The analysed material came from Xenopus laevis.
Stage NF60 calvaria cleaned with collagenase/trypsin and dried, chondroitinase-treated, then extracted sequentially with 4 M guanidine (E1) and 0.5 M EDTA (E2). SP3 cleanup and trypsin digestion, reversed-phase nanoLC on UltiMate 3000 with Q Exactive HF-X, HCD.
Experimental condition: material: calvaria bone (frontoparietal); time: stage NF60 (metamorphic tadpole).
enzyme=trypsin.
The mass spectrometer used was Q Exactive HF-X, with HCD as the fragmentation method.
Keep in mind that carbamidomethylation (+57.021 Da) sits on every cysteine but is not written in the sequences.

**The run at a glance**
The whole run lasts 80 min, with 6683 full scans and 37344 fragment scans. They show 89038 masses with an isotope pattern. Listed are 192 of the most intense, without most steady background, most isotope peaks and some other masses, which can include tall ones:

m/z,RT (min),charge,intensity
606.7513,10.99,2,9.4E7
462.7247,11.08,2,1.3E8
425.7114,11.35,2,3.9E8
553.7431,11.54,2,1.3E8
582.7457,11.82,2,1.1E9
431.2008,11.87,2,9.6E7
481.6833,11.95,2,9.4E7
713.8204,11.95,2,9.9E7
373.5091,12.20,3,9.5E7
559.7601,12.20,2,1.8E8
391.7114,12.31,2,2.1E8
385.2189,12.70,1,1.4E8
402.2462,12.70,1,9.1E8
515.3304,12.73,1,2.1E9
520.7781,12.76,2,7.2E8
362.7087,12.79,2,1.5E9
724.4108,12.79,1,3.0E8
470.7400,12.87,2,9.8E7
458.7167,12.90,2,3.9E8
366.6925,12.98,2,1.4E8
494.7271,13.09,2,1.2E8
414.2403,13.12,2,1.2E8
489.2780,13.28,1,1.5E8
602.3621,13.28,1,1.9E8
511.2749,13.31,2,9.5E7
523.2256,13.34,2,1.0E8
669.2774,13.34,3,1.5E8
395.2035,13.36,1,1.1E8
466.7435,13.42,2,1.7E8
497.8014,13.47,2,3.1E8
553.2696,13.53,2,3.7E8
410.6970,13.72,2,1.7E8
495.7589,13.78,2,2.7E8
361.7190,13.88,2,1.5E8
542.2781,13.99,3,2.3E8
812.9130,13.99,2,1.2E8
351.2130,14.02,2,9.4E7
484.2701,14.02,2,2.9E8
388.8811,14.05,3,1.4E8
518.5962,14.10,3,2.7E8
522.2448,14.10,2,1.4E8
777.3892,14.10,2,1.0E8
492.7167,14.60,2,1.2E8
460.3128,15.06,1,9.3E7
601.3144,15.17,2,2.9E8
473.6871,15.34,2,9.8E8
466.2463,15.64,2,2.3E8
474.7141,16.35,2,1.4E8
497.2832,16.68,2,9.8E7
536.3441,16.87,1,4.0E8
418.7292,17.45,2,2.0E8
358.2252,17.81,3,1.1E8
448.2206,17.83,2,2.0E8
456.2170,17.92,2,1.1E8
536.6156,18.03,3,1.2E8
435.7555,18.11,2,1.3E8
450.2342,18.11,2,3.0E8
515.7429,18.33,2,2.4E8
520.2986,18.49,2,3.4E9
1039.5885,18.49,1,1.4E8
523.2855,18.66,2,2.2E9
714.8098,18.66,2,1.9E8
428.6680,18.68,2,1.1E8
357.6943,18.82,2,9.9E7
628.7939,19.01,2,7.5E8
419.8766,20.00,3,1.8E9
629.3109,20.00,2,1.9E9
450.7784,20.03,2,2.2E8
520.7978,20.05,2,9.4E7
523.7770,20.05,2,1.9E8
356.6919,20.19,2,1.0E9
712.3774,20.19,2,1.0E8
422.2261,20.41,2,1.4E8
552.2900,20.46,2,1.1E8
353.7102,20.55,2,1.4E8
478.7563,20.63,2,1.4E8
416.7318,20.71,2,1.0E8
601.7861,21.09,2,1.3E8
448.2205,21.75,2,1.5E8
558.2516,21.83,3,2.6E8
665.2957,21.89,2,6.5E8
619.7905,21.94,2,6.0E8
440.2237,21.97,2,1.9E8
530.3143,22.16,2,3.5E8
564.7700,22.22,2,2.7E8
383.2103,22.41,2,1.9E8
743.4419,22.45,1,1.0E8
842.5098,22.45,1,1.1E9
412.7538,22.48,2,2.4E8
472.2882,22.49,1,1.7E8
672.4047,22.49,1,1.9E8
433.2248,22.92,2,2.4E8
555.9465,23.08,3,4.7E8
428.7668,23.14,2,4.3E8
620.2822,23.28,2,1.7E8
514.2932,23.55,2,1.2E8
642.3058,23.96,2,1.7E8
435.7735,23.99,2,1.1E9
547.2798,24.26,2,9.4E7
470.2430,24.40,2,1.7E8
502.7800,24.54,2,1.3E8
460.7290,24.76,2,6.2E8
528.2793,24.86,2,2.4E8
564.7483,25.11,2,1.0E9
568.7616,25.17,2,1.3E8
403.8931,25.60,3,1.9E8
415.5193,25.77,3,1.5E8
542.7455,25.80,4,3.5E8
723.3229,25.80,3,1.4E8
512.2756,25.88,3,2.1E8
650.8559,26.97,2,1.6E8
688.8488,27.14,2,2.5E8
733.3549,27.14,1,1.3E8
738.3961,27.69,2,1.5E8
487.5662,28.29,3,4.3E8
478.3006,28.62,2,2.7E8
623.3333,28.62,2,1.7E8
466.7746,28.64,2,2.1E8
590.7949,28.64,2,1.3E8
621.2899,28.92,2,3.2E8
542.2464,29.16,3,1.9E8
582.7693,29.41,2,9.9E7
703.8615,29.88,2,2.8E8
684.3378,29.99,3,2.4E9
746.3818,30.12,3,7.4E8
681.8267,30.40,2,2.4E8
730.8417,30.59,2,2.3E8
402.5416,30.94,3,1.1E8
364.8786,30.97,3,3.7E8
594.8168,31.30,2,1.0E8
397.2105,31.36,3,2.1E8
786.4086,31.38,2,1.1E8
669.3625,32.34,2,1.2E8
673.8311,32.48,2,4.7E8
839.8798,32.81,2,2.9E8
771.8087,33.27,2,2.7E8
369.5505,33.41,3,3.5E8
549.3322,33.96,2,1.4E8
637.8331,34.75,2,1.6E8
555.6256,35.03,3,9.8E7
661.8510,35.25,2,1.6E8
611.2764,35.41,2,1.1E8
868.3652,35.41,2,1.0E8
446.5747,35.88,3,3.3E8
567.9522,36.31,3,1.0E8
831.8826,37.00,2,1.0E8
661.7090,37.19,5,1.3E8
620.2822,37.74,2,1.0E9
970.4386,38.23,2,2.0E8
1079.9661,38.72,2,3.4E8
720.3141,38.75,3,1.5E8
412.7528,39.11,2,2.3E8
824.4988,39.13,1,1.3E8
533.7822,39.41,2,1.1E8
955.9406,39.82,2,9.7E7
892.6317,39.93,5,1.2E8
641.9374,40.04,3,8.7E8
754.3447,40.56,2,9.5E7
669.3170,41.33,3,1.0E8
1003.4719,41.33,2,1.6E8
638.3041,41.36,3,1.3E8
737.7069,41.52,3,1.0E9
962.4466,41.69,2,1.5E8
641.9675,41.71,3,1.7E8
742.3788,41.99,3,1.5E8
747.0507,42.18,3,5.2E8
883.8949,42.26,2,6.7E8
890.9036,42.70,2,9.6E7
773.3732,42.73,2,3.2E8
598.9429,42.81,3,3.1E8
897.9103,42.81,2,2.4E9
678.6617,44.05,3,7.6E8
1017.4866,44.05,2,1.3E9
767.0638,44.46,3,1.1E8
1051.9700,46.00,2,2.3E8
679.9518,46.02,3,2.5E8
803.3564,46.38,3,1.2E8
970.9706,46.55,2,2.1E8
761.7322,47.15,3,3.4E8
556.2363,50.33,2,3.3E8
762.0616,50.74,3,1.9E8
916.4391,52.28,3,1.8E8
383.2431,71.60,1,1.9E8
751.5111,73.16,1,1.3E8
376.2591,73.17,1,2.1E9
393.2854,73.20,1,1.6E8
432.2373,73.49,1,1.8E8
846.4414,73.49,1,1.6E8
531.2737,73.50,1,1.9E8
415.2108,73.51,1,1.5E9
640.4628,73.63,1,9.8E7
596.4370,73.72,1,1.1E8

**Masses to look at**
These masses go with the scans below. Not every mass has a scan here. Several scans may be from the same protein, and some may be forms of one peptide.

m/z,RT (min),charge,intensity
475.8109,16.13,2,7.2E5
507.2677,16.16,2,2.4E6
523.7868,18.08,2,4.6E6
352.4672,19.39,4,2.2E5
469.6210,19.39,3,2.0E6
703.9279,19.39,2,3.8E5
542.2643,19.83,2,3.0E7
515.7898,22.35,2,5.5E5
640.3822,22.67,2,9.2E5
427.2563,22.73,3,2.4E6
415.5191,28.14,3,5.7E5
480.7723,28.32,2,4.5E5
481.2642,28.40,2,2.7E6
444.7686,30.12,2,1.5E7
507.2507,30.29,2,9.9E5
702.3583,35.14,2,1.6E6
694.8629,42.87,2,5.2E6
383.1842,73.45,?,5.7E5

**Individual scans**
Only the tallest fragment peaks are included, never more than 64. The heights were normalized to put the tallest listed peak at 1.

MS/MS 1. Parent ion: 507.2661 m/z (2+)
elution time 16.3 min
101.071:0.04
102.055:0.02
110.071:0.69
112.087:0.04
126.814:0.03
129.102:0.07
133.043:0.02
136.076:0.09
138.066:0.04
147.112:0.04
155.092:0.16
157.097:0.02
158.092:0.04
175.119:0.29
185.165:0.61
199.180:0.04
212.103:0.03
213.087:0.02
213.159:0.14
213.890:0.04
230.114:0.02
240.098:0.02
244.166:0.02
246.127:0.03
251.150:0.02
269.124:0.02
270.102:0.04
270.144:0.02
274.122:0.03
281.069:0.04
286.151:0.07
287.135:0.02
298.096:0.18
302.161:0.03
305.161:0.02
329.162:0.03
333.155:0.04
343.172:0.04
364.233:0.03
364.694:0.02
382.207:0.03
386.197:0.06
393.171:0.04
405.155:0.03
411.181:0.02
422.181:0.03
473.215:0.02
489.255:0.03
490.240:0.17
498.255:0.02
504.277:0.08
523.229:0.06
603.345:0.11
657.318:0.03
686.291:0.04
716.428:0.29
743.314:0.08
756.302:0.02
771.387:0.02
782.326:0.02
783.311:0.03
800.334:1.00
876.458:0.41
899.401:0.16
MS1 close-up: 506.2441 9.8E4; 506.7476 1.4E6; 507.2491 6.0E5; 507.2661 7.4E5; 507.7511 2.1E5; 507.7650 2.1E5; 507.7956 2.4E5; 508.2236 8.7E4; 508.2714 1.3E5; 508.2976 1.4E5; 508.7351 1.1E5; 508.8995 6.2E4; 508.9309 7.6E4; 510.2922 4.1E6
Hits:
* HCLVTVER: very strong, 99%
Matched peaks: y1 = 175.119, y4 = 504.277, y5 = 603.345, y6 = 716.428, y7 = 876.458, b2 = 298.096, b3 = 411.181, y1-NH3 = 158.092, y2-H2O = 286.151, y2-NH3 = 287.135, b3-H2O = 393.171, a2 = 270.102, precursor-H2O^2 = 498.255, Imm-E = 102.055, Imm-H = 110.071, Imm-R-NH3 = 112.087, Imm-C(cam) = 133.043

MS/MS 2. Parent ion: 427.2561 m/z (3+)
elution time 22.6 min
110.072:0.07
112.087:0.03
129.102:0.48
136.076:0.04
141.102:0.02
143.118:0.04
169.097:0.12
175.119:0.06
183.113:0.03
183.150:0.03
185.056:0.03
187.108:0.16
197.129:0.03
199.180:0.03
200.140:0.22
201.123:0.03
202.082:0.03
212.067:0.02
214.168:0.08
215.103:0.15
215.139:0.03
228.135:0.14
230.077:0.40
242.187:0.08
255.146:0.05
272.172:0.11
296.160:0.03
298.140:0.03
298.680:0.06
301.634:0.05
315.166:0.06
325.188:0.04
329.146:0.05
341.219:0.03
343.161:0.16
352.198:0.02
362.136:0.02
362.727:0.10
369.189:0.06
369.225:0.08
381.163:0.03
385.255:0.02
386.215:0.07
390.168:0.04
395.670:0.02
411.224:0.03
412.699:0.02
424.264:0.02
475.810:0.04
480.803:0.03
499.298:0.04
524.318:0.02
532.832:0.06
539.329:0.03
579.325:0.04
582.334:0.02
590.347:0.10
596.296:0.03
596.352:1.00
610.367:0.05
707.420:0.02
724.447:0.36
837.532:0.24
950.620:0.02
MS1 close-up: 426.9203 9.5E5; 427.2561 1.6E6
Hits:
* VDNIIKPINPR isolated at M+1: very strong, 99%
Matched peaks: y1 = 175.119, y2 = 272.172, y3 = 386.215, y4 = 499.298, y5 = 596.352, y5^2 = 298.680, y6 = 724.447, y6^2 = 362.727, y7 = 837.532, y8 = 950.620, y8^2 = 475.810, y9^2 = 532.832, y10^2 = 590.347, b2 = 215.103, b3 = 329.146, y2-NH3 = 255.146, y3-NH3 = 369.189, y5-NH3 = 579.325, y6-NH3 = 707.420, y9-NH3^2 = 524.318, a2 = 187.108, int. NI-CO = 200.140, int. DN-CO = 202.082, int. NI = 228.135, int. DN = 230.077, int. IK = 242.187, int. PIN = 325.188, int. NII = 341.219, int. DNI = 343.161, Imm-R-NH3 = 112.087

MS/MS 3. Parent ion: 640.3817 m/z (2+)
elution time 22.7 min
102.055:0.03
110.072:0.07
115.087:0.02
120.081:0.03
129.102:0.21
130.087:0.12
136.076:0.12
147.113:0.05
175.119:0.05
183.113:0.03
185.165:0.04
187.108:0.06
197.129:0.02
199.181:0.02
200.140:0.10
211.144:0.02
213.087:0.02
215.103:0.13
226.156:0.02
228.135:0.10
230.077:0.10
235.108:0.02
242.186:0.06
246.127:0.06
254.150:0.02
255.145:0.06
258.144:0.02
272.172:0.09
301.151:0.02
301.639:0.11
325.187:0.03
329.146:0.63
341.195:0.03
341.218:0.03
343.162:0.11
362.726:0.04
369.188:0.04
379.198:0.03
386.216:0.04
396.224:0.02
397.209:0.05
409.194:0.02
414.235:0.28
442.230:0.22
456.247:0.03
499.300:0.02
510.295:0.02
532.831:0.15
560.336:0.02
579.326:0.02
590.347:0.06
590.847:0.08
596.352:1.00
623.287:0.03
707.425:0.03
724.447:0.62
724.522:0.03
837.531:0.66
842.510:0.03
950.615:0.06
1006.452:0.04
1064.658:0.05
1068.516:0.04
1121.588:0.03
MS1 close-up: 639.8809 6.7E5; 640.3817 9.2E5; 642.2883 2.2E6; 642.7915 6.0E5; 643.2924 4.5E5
Hits:
* VDNIIKPINPR isolated at M+1: very strong, 99%
Matched peaks: y1 = 175.119, y2 = 272.172, y3 = 386.216, y4 = 499.300, y5 = 596.352, y6 = 724.447, y6^2 = 362.726, y7 = 837.531, y8 = 950.615, y9 = 1064.658, y9^2 = 532.831, y10^2 = 590.347, b2 = 215.103, b3 = 329.146, b4 = 442.230, y2-NH3 = 255.145, y3-NH3 = 369.188, y5-NH3 = 579.326, y6-NH3 = 707.425, a2 = 187.108, a3 = 301.151, a4 = 414.235, int. NI-CO = 200.140, int. PI = 211.144, int. KP = 226.156, int. NI = 228.135, int. DN = 230.077, int. IK = 242.186, int. PIN = 325.187, int. NII = 341.218, int. DNI = 343.162, int. DNII = 456.247, y10^2 iso1 = 590.847

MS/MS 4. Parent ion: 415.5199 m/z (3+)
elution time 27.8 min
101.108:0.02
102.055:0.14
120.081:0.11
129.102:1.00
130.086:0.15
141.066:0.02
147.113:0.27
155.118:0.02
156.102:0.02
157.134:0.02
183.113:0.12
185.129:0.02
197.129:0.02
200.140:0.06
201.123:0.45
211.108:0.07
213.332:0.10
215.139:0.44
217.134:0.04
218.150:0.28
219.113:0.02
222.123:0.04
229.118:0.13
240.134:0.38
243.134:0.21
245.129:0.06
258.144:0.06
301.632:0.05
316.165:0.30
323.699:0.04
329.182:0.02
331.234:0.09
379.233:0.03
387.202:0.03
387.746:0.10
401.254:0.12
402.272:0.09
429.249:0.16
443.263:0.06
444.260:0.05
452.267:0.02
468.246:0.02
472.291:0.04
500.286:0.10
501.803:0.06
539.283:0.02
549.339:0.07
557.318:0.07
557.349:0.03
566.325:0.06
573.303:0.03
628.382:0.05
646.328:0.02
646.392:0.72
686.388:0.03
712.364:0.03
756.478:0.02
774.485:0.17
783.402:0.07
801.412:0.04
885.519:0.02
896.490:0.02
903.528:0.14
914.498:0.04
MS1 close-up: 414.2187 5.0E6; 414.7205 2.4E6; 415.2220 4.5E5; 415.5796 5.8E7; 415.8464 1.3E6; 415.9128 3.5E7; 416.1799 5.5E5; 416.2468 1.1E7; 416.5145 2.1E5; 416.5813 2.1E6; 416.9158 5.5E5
Hits: unidentified
Several fragments fit a peptide of similar m/z: IEVEKPFAIAK, 3+, precursor 415.58. Ions: y1 = 147.113, y2 = 218.150, b2 = 243.134, y3 = 331.234, y4 = 402.272, y5 = 549.339, y6 = 646.392, y7 = 774.485, y8 = 903.528, b8 = 914.498

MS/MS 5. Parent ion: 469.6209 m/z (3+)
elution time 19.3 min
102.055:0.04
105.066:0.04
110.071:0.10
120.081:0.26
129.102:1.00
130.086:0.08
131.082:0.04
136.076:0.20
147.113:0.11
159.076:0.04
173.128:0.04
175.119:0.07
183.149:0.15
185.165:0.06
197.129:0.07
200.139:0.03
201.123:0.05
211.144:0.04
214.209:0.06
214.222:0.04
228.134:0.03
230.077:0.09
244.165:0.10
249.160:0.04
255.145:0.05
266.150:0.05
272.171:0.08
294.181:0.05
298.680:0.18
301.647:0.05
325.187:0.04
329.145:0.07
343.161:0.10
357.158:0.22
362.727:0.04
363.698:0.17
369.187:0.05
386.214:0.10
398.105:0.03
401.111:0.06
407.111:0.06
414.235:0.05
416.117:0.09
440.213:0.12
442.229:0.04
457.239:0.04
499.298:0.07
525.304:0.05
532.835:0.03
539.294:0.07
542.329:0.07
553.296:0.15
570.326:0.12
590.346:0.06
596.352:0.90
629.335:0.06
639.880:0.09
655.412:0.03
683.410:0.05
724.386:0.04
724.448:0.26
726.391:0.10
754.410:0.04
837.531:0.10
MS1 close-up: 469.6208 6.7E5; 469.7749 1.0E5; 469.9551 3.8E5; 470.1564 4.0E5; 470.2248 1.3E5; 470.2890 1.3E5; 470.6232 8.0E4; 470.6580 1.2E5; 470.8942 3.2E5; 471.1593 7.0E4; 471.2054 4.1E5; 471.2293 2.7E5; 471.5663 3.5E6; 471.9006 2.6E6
Hits:
* KVDNIIKPINPR: very strong, 99%
Matched peaks: y1 = 175.119, y2 = 272.171, y3 = 386.214, y4 = 499.298, y5 = 596.352, y5^2 = 298.680, y6 = 724.448, y6^2 = 362.727, y7 = 837.531, y9^2 = 532.835, y10^2 = 590.346, y11^2 = 639.880, b4 = 457.239, b5 = 570.326, b6 = 683.410, y2-NH3 = 255.145, y3-NH3 = 369.187, b2-NH3 = 211.144, b3-H2O = 325.187, b4-NH3 = 440.213, b5-NH3 = 553.296, a5 = 542.329, a6 = 655.412, int. VDN = 329.145, int. DNI = 343.161, int. VDNI = 442.229

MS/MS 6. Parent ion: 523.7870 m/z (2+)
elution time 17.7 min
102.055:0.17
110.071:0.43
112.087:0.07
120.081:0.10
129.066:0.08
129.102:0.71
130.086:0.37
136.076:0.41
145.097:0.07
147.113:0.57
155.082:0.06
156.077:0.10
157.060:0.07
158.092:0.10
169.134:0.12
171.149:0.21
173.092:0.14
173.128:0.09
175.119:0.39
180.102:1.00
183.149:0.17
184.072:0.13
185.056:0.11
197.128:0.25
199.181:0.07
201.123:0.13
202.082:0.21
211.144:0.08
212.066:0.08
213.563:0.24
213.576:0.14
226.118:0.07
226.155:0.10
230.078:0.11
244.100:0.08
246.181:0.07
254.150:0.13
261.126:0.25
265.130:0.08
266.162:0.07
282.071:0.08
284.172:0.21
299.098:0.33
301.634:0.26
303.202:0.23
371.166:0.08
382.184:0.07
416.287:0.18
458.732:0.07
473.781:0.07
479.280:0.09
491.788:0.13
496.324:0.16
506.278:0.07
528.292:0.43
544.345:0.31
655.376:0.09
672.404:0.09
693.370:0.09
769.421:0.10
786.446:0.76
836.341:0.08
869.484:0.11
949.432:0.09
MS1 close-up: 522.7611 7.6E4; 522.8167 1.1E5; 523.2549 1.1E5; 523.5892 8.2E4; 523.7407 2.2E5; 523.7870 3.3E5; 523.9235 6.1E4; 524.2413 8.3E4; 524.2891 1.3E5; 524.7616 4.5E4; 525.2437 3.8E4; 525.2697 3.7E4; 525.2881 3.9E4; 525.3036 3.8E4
Hits:
* LM(ox)NQGALGVK: very strong, 99%
Matched peaks: y1 = 147.113, y2 = 246.181, y3 = 303.202, y4 = 416.287, y6 = 544.345, y7 = 672.404, y8 = 786.446, b2 = 261.126, y1-H2O = 129.102, y1-NH3 = 130.086, y7-NH3 = 655.376, y8-NH3 = 769.421, y9-CH4SO = 869.484, y9-NH3^2 = 458.732, b2-CH4SO = 197.128, precursor-CH4SO^2 = 491.788, int. NQGA = 371.166

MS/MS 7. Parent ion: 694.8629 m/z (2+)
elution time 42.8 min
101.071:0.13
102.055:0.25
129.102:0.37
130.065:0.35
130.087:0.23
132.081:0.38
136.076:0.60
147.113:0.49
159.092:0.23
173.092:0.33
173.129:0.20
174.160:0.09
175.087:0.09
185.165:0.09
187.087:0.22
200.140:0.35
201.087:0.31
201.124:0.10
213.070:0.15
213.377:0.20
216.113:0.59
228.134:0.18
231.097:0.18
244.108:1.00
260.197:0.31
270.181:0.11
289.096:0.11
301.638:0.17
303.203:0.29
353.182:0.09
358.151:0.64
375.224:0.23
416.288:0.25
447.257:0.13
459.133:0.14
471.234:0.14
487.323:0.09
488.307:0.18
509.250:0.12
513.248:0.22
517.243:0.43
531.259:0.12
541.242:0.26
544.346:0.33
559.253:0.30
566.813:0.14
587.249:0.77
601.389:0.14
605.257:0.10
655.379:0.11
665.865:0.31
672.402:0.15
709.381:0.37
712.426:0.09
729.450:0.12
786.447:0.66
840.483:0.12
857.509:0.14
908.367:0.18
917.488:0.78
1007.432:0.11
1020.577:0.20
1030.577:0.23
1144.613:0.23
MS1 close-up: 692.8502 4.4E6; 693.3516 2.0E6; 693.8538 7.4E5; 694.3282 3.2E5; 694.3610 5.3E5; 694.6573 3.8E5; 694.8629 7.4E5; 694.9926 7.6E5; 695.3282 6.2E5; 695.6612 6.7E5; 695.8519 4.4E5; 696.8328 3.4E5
Hits:
* GWNLMNQGALGVK isolated at M+1: very strong, 99%
Matched peaks: y1 = 147.113, y3 = 303.203, y4 = 416.288, y5 = 487.323, y6 = 544.346, y7 = 672.402, y8 = 786.447, y9 = 917.488, y10 = 1030.577, y11 = 1144.613, b2 = 244.108, b3 = 358.151, b4 = 471.234, y1-H2O = 129.102, y1-NH3 = 130.087, y7-NH3 = 655.379, a2 = 216.113, int. LGV = 270.181, Imm-Q = 101.071, Imm-W = 159.092

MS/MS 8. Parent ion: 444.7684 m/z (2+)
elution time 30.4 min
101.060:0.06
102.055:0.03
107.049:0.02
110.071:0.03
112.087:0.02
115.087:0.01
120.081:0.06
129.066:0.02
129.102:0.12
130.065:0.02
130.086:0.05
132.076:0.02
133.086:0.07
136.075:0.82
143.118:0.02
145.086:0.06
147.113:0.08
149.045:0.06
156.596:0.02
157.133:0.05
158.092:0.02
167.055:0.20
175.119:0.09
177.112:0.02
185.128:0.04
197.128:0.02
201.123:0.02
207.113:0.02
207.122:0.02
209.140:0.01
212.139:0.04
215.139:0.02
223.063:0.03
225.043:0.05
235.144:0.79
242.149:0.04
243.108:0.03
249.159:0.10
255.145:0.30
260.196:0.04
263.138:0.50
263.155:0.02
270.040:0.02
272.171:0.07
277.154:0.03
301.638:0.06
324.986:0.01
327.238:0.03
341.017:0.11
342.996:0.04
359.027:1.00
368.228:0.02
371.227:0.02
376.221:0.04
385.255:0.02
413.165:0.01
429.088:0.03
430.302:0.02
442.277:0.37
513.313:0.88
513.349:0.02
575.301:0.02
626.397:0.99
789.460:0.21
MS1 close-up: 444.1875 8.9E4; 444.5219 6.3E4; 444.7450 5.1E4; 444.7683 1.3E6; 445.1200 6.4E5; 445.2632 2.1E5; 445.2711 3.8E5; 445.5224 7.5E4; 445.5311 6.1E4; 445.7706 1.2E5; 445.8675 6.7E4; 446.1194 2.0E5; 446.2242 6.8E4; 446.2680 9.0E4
Hits:
* VYIAGLPR: very strong, 99%
Matched peaks: y1 = 175.119, y2 = 272.171, y3 = 385.255, y4 = 442.277, y5 = 513.313, y6 = 626.397, y7 = 789.460, b2 = 263.138, b3 = 376.221, y1-NH3 = 158.092, y2-NH3 = 255.145, y3-NH3 = 368.228, a2 = 235.144, int. AG = 129.066, int. IA-CO = 157.133, int. IA = 185.128, int. IAG = 242.149, int. YI-CO = 249.159, int. YI = 277.154, Imm-R-NH3 = 112.087, Imm-Y = 136.075

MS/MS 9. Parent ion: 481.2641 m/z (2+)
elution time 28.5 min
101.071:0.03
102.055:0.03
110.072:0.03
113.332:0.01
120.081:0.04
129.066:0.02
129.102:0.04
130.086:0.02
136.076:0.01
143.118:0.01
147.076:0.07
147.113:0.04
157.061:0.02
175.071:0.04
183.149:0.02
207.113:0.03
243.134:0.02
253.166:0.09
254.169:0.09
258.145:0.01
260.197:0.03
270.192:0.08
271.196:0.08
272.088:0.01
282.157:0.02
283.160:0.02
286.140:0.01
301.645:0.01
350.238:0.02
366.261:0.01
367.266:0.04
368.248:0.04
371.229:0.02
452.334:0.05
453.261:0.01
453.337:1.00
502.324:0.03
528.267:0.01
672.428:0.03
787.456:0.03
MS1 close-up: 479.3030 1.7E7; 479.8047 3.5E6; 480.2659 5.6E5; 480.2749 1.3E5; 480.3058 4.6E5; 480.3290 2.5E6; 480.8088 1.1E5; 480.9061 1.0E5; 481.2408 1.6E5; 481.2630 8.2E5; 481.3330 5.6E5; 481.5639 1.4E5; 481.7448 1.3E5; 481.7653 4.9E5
Hits:
* SSN(deam)GILEIK: strong, 90%
Matched peaks: y1 = 147.113, y2 = 260.197, y4 = 502.324, y6 = 672.428, y7 = 787.456, b2 = 175.071, y1-H2O = 129.102, y1-NH3 = 130.086, y3-H2O = 371.229, b2-H2O = 157.061, b3-H2O = 272.088, a2 = 147.076, Imm-E = 102.055

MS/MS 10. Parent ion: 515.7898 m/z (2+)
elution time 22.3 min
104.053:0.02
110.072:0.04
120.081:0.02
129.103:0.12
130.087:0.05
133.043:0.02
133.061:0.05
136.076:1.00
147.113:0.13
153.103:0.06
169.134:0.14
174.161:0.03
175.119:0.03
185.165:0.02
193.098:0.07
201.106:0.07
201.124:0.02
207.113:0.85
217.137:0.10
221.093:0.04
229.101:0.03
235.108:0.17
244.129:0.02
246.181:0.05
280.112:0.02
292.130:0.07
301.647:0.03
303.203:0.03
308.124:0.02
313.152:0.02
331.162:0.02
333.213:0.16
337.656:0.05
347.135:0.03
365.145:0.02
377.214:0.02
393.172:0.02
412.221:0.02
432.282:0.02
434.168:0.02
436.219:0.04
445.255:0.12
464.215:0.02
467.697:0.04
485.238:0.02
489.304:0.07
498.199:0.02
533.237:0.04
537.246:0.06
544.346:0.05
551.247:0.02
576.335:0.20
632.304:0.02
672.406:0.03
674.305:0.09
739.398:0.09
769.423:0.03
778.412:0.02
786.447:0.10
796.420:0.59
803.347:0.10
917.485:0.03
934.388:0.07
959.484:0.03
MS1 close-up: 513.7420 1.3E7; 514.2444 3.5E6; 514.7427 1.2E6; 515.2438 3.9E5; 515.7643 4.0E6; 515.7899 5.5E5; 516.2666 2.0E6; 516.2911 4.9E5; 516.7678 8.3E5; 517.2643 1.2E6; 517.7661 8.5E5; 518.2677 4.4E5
Compared with scan 6, this peptide measures about 15.99 Da lighter. Shared peaks include that scan's y1, y2, y3, y6, y7 and y8.
Hits:
* LMNQGALGVK: strong, 90%
Matched peaks: y1 = 147.113, y2 = 246.181, y3 = 303.203, y6 = 544.346, y7 = 672.406, y8 = 786.447, y9 = 917.485, y1-H2O = 129.103, y1-NH3 = 130.087, y8-NH3 = 769.423, a2 = 217.137, Imm-M = 104.053

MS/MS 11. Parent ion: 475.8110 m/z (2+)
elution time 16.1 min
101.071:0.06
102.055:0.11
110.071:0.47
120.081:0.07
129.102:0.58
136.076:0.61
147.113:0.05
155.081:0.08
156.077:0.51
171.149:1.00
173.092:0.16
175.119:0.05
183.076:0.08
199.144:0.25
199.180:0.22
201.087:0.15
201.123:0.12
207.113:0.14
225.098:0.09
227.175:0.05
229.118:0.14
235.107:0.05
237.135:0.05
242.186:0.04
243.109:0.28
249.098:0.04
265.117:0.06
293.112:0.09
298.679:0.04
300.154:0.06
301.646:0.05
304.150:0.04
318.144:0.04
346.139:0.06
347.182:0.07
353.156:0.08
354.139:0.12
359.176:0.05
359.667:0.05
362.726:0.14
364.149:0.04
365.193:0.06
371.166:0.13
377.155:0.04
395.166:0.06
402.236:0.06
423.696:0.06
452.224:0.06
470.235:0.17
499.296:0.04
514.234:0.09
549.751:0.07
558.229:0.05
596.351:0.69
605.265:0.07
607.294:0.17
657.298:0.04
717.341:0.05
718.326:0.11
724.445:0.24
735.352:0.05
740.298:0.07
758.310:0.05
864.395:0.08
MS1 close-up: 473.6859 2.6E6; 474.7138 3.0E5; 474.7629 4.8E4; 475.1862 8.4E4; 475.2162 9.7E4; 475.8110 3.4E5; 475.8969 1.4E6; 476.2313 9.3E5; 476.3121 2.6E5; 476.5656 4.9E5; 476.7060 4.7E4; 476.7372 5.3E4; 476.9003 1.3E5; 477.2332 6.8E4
Relative to scan 5, the neutral mass is about 456.23 Da lighter. Recurring here: that scan's y1, y4, y5, y5^2, y6 and y6^2. Moved by the same mass: that scan's b6 to 227.175 (b2 here).
Hits:
* IIKPINPR: strong, 90%
Matched peaks: y1 = 175.119, y4 = 499.296, y5 = 596.351, y5^2 = 298.679, y6 = 724.445, y6^2 = 362.726, b2 = 227.175, a2 = 199.180

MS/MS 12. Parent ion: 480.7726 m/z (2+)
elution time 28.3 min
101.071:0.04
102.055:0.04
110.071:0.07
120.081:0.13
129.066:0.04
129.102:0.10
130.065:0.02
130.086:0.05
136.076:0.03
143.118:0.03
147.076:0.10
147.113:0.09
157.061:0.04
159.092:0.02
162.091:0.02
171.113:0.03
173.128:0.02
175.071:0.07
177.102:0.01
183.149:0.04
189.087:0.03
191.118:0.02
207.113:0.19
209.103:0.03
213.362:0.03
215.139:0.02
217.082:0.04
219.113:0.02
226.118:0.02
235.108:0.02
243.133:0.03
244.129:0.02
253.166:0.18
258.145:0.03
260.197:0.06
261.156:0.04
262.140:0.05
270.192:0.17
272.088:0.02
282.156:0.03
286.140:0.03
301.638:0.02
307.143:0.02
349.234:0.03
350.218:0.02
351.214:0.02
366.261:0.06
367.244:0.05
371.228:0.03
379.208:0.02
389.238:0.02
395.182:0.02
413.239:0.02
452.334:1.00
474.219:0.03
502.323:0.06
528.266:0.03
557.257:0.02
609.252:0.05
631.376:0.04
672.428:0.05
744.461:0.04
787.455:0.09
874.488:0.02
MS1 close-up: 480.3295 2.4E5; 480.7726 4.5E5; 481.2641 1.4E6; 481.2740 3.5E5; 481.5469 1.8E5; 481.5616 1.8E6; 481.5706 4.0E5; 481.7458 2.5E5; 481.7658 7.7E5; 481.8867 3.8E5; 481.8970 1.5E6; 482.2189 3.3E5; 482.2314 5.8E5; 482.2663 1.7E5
Relative to scan 9, the neutral mass is about 0.98 Da lighter. The peaks in common include that scan's b2, y1, y2, y4 and y6.
Hits:
* SSNGILEIK: very strong, 99%
Matched peaks: y1 = 147.113, y2 = 260.197, y3 = 389.238, y4 = 502.323, y6 = 672.428, b2 = 175.071, y1-H2O = 129.102, y1-NH3 = 130.086, y3-H2O = 371.228, b2-H2O = 157.061, b3-NH3 = 272.088, a2 = 147.076, Imm-E = 102.055

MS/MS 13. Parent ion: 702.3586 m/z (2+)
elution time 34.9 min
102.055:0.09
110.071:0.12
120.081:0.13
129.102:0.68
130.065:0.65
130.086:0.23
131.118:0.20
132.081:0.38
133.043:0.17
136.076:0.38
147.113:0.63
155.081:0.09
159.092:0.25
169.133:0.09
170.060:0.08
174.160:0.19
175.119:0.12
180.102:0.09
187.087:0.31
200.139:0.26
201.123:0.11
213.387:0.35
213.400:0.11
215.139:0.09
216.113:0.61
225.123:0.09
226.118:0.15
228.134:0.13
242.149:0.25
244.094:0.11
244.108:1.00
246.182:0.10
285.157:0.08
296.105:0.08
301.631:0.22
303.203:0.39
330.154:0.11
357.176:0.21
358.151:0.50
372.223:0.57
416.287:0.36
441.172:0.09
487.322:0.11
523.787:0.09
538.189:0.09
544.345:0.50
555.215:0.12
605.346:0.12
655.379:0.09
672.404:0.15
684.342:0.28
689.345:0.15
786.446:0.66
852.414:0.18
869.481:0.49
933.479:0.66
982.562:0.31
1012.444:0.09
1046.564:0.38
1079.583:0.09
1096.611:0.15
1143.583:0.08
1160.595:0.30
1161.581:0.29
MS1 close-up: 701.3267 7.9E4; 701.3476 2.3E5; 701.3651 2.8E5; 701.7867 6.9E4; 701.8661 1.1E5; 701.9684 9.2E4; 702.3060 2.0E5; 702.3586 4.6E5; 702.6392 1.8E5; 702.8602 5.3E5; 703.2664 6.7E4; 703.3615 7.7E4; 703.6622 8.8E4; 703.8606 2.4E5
Relative to scan 6, this peptide measures about 357.14 Da heavier. Shared peaks include scan 6's y1, y2, y3, y4, y6, y7 and y8.
Hits:
* GWNLM(ox)NQGALGVK: very strong, 99%
Matched peaks: y1 = 147.113, y2 = 246.182, y3 = 303.203, y4 = 416.287, y5 = 487.322, y6 = 544.345, y7 = 672.404, y8 = 786.446, y9 = 933.479, y10 = 1046.564, y10^2 = 523.787, b2 = 244.108, b3 = 358.151, y1-H2O = 129.102, y1-NH3 = 130.086, y7-NH3 = 655.379, y9-CH4SO = 869.481, y10-CH4SO = 982.562, y11-CH4SO = 1096.611, y11-NH3 = 1143.583, a2 = 216.113, a3 = 330.154, int. NL-CO = 200.139, int. NL = 228.134, int. GAL = 242.149, Imm-W = 159.092
Apparently also in the isolation window: NPNDNPTGPWCYTTDPQK, 3+, precursor 702.31. Ions: y3 = 372.223, b4 = 441.172, b5 = 555.215, y6 = 689.345, y7 = 852.414, y8 = 1012.444

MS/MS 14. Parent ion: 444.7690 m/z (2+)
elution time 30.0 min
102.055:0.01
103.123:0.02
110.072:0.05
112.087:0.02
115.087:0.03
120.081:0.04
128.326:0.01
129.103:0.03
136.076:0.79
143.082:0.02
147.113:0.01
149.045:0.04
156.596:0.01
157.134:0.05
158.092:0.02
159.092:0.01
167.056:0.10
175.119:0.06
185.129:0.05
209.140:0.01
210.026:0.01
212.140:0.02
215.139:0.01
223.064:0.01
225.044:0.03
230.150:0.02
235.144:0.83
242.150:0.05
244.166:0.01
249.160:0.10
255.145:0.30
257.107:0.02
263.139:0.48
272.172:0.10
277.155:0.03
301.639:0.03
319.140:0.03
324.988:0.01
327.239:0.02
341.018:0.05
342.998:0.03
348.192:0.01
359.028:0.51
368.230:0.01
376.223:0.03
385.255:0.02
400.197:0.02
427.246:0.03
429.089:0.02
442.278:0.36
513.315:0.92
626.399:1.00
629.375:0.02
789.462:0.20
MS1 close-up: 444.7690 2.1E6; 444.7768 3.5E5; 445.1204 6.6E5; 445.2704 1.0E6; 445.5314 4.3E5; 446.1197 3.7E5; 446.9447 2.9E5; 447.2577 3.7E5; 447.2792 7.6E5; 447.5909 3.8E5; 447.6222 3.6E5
Same precursor as scan 8 and at about the same time. The peaks in common include that scan's b3, y1, y2, y3, y4, y5, y6 and y7.
Hits:
* VYIAGLPR: very strong, 99%
Matched peaks: y1 = 175.119, y2 = 272.172, y3 = 385.255, y4 = 442.278, y5 = 513.315, y6 = 626.399, y7 = 789.462, b2 = 263.139, b3 = 376.223, y1-NH3 = 158.092, y2-NH3 = 255.145, y3-NH3 = 368.230, a2 = 235.144, int. IA-CO = 157.134, int. IA = 185.129, int. IAG = 242.150, int. YI-CO = 249.160, int. YI = 277.155, int. YIA = 348.192, Imm-R-NH3 = 112.087, Imm-Y = 136.076

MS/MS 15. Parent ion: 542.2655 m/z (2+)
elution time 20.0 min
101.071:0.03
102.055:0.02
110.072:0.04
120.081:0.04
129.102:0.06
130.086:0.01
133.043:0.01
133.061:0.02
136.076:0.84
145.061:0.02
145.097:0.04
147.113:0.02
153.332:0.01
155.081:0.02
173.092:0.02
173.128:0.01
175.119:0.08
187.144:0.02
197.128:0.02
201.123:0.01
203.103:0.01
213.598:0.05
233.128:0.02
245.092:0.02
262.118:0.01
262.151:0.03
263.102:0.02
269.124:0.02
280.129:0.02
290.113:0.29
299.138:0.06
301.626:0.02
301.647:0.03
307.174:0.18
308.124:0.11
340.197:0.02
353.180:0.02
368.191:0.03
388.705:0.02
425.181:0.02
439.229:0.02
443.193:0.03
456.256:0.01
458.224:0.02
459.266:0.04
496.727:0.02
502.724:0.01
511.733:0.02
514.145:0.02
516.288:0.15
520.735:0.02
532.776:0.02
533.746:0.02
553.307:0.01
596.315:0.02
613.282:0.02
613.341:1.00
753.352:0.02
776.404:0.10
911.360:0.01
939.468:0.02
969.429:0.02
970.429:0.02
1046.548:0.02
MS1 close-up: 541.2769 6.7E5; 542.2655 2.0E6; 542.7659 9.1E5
Hits:
* GSYYPGGGVAR: very strong, 99%
Matched peaks: y1 = 175.119, y5 = 459.266, y6 = 516.288, y7 = 613.341, y7^2 = 307.174, y8 = 776.404, y8^2 = 388.705, y9 = 939.468, b2 = 145.061, b3 = 308.124, y7-NH3 = 596.315, b3-H2O = 290.113, a3 = 280.129, precursor-NH3^2 = 533.746, int. PG = 155.081, int. PGGG = 269.124, int. PGGGV = 368.191, int. PGGGVA = 439.229, Imm-Y = 136.076

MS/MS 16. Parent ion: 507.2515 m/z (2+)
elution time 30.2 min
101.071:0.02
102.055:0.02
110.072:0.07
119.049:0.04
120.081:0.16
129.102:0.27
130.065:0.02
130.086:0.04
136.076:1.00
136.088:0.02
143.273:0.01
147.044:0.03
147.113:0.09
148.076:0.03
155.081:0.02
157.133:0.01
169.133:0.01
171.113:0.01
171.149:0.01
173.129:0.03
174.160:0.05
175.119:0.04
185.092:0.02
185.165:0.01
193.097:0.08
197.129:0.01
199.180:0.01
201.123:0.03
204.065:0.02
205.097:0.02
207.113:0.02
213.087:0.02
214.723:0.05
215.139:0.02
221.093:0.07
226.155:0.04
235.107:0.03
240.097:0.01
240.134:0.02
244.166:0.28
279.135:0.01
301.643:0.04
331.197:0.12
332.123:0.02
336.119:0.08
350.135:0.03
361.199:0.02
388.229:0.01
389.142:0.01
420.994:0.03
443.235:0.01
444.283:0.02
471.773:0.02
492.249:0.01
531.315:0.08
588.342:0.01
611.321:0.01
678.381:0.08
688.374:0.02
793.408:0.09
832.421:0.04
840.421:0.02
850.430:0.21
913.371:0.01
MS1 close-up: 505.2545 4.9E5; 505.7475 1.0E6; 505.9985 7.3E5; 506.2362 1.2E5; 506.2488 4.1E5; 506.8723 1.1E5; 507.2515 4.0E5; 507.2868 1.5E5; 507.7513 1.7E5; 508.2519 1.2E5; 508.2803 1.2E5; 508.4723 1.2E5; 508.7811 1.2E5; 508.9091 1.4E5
Hits:
* YGDFSLSPK: very strong, 99%
Matched peaks: y1 = 147.113, y2 = 244.166, y3 = 331.197, y4 = 444.283, y5 = 531.315, y6 = 678.381, y7 = 793.408, y8 = 850.430, b2 = 221.093, b3 = 336.119, y1-H2O = 129.102, y1-NH3 = 130.086, y2-H2O = 226.155, y8-H2O = 832.421, a2 = 193.097, int. SL-CO = 173.129, int. SP = 185.092, int. SL = 201.123, int. FS-CO = 207.113, int. FS = 235.107, int. DFS-H2O = 332.123, int. DFS = 350.135, Imm-F = 120.081, Imm-Y = 136.076

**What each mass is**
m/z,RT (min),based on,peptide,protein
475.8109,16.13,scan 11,IIKPINPR,Vitamin K-dependent protein S (A0A974DFS0)
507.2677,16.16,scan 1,HCLVTVER,Vitamin K-dependent protein S (A0A974DFS0)
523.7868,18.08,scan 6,LM(ox)NQGALGVK,Vitamin K-dependent protein S (A0A974DFS0)
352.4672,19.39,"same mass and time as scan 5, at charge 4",KVDNIIKPINPR,Vitamin K-dependent protein S (A0A974DFS0)
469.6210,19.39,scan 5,KVDNIIKPINPR,Vitamin K-dependent protein S (A0A974DFS0)
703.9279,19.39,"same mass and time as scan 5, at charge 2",KVDNIIKPINPR,Vitamin K-dependent protein S (A0A974DFS0)
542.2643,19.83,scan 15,GSYYPGGGVAR,Vitamin K-dependent protein S (A0A974DFS0)
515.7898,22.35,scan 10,LMNQGALGVK,Vitamin K-dependent protein S (A0A974DFS0)
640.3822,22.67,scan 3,VDNIIKPINPR isolated at M+1,Vitamin K-dependent protein S (A0A974DFS0)
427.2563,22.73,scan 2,VDNIIKPINPR isolated at M+1,Vitamin K-dependent protein S (A0A974DFS0)
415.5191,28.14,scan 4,no label,-
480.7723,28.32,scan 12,SSNGILEIK,Vitamin K-dependent protein S (A0A974DFS0)
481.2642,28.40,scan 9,SSN(deam)GILEIK,Vitamin K-dependent protein S (A0A974DFS0)
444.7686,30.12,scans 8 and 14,VYIAGLPR,Vitamin K-dependent protein S (A0A974DFS0)
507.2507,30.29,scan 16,YGDFSLSPK,mfap4.L
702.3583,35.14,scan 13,GWNLM(ox)NQGALGVK,Vitamin K-dependent protein S (A0A974DFS0)
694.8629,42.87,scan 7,GWNLMNQGALGVK isolated at M+1,Vitamin K-dependent protein S (A0A974DFS0)
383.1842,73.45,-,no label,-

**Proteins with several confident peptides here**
- Scans 1, 2, 3, 5, 6, 7, 8, 9, 10, 11, 12, 13, 14 and 15: 9 peptides of Vitamin K-dependent protein S (XELAEV_18014251mg, A0A974DFS0). These scans cover residues 419-447, 454-466 and 476-494 of its 673 residues.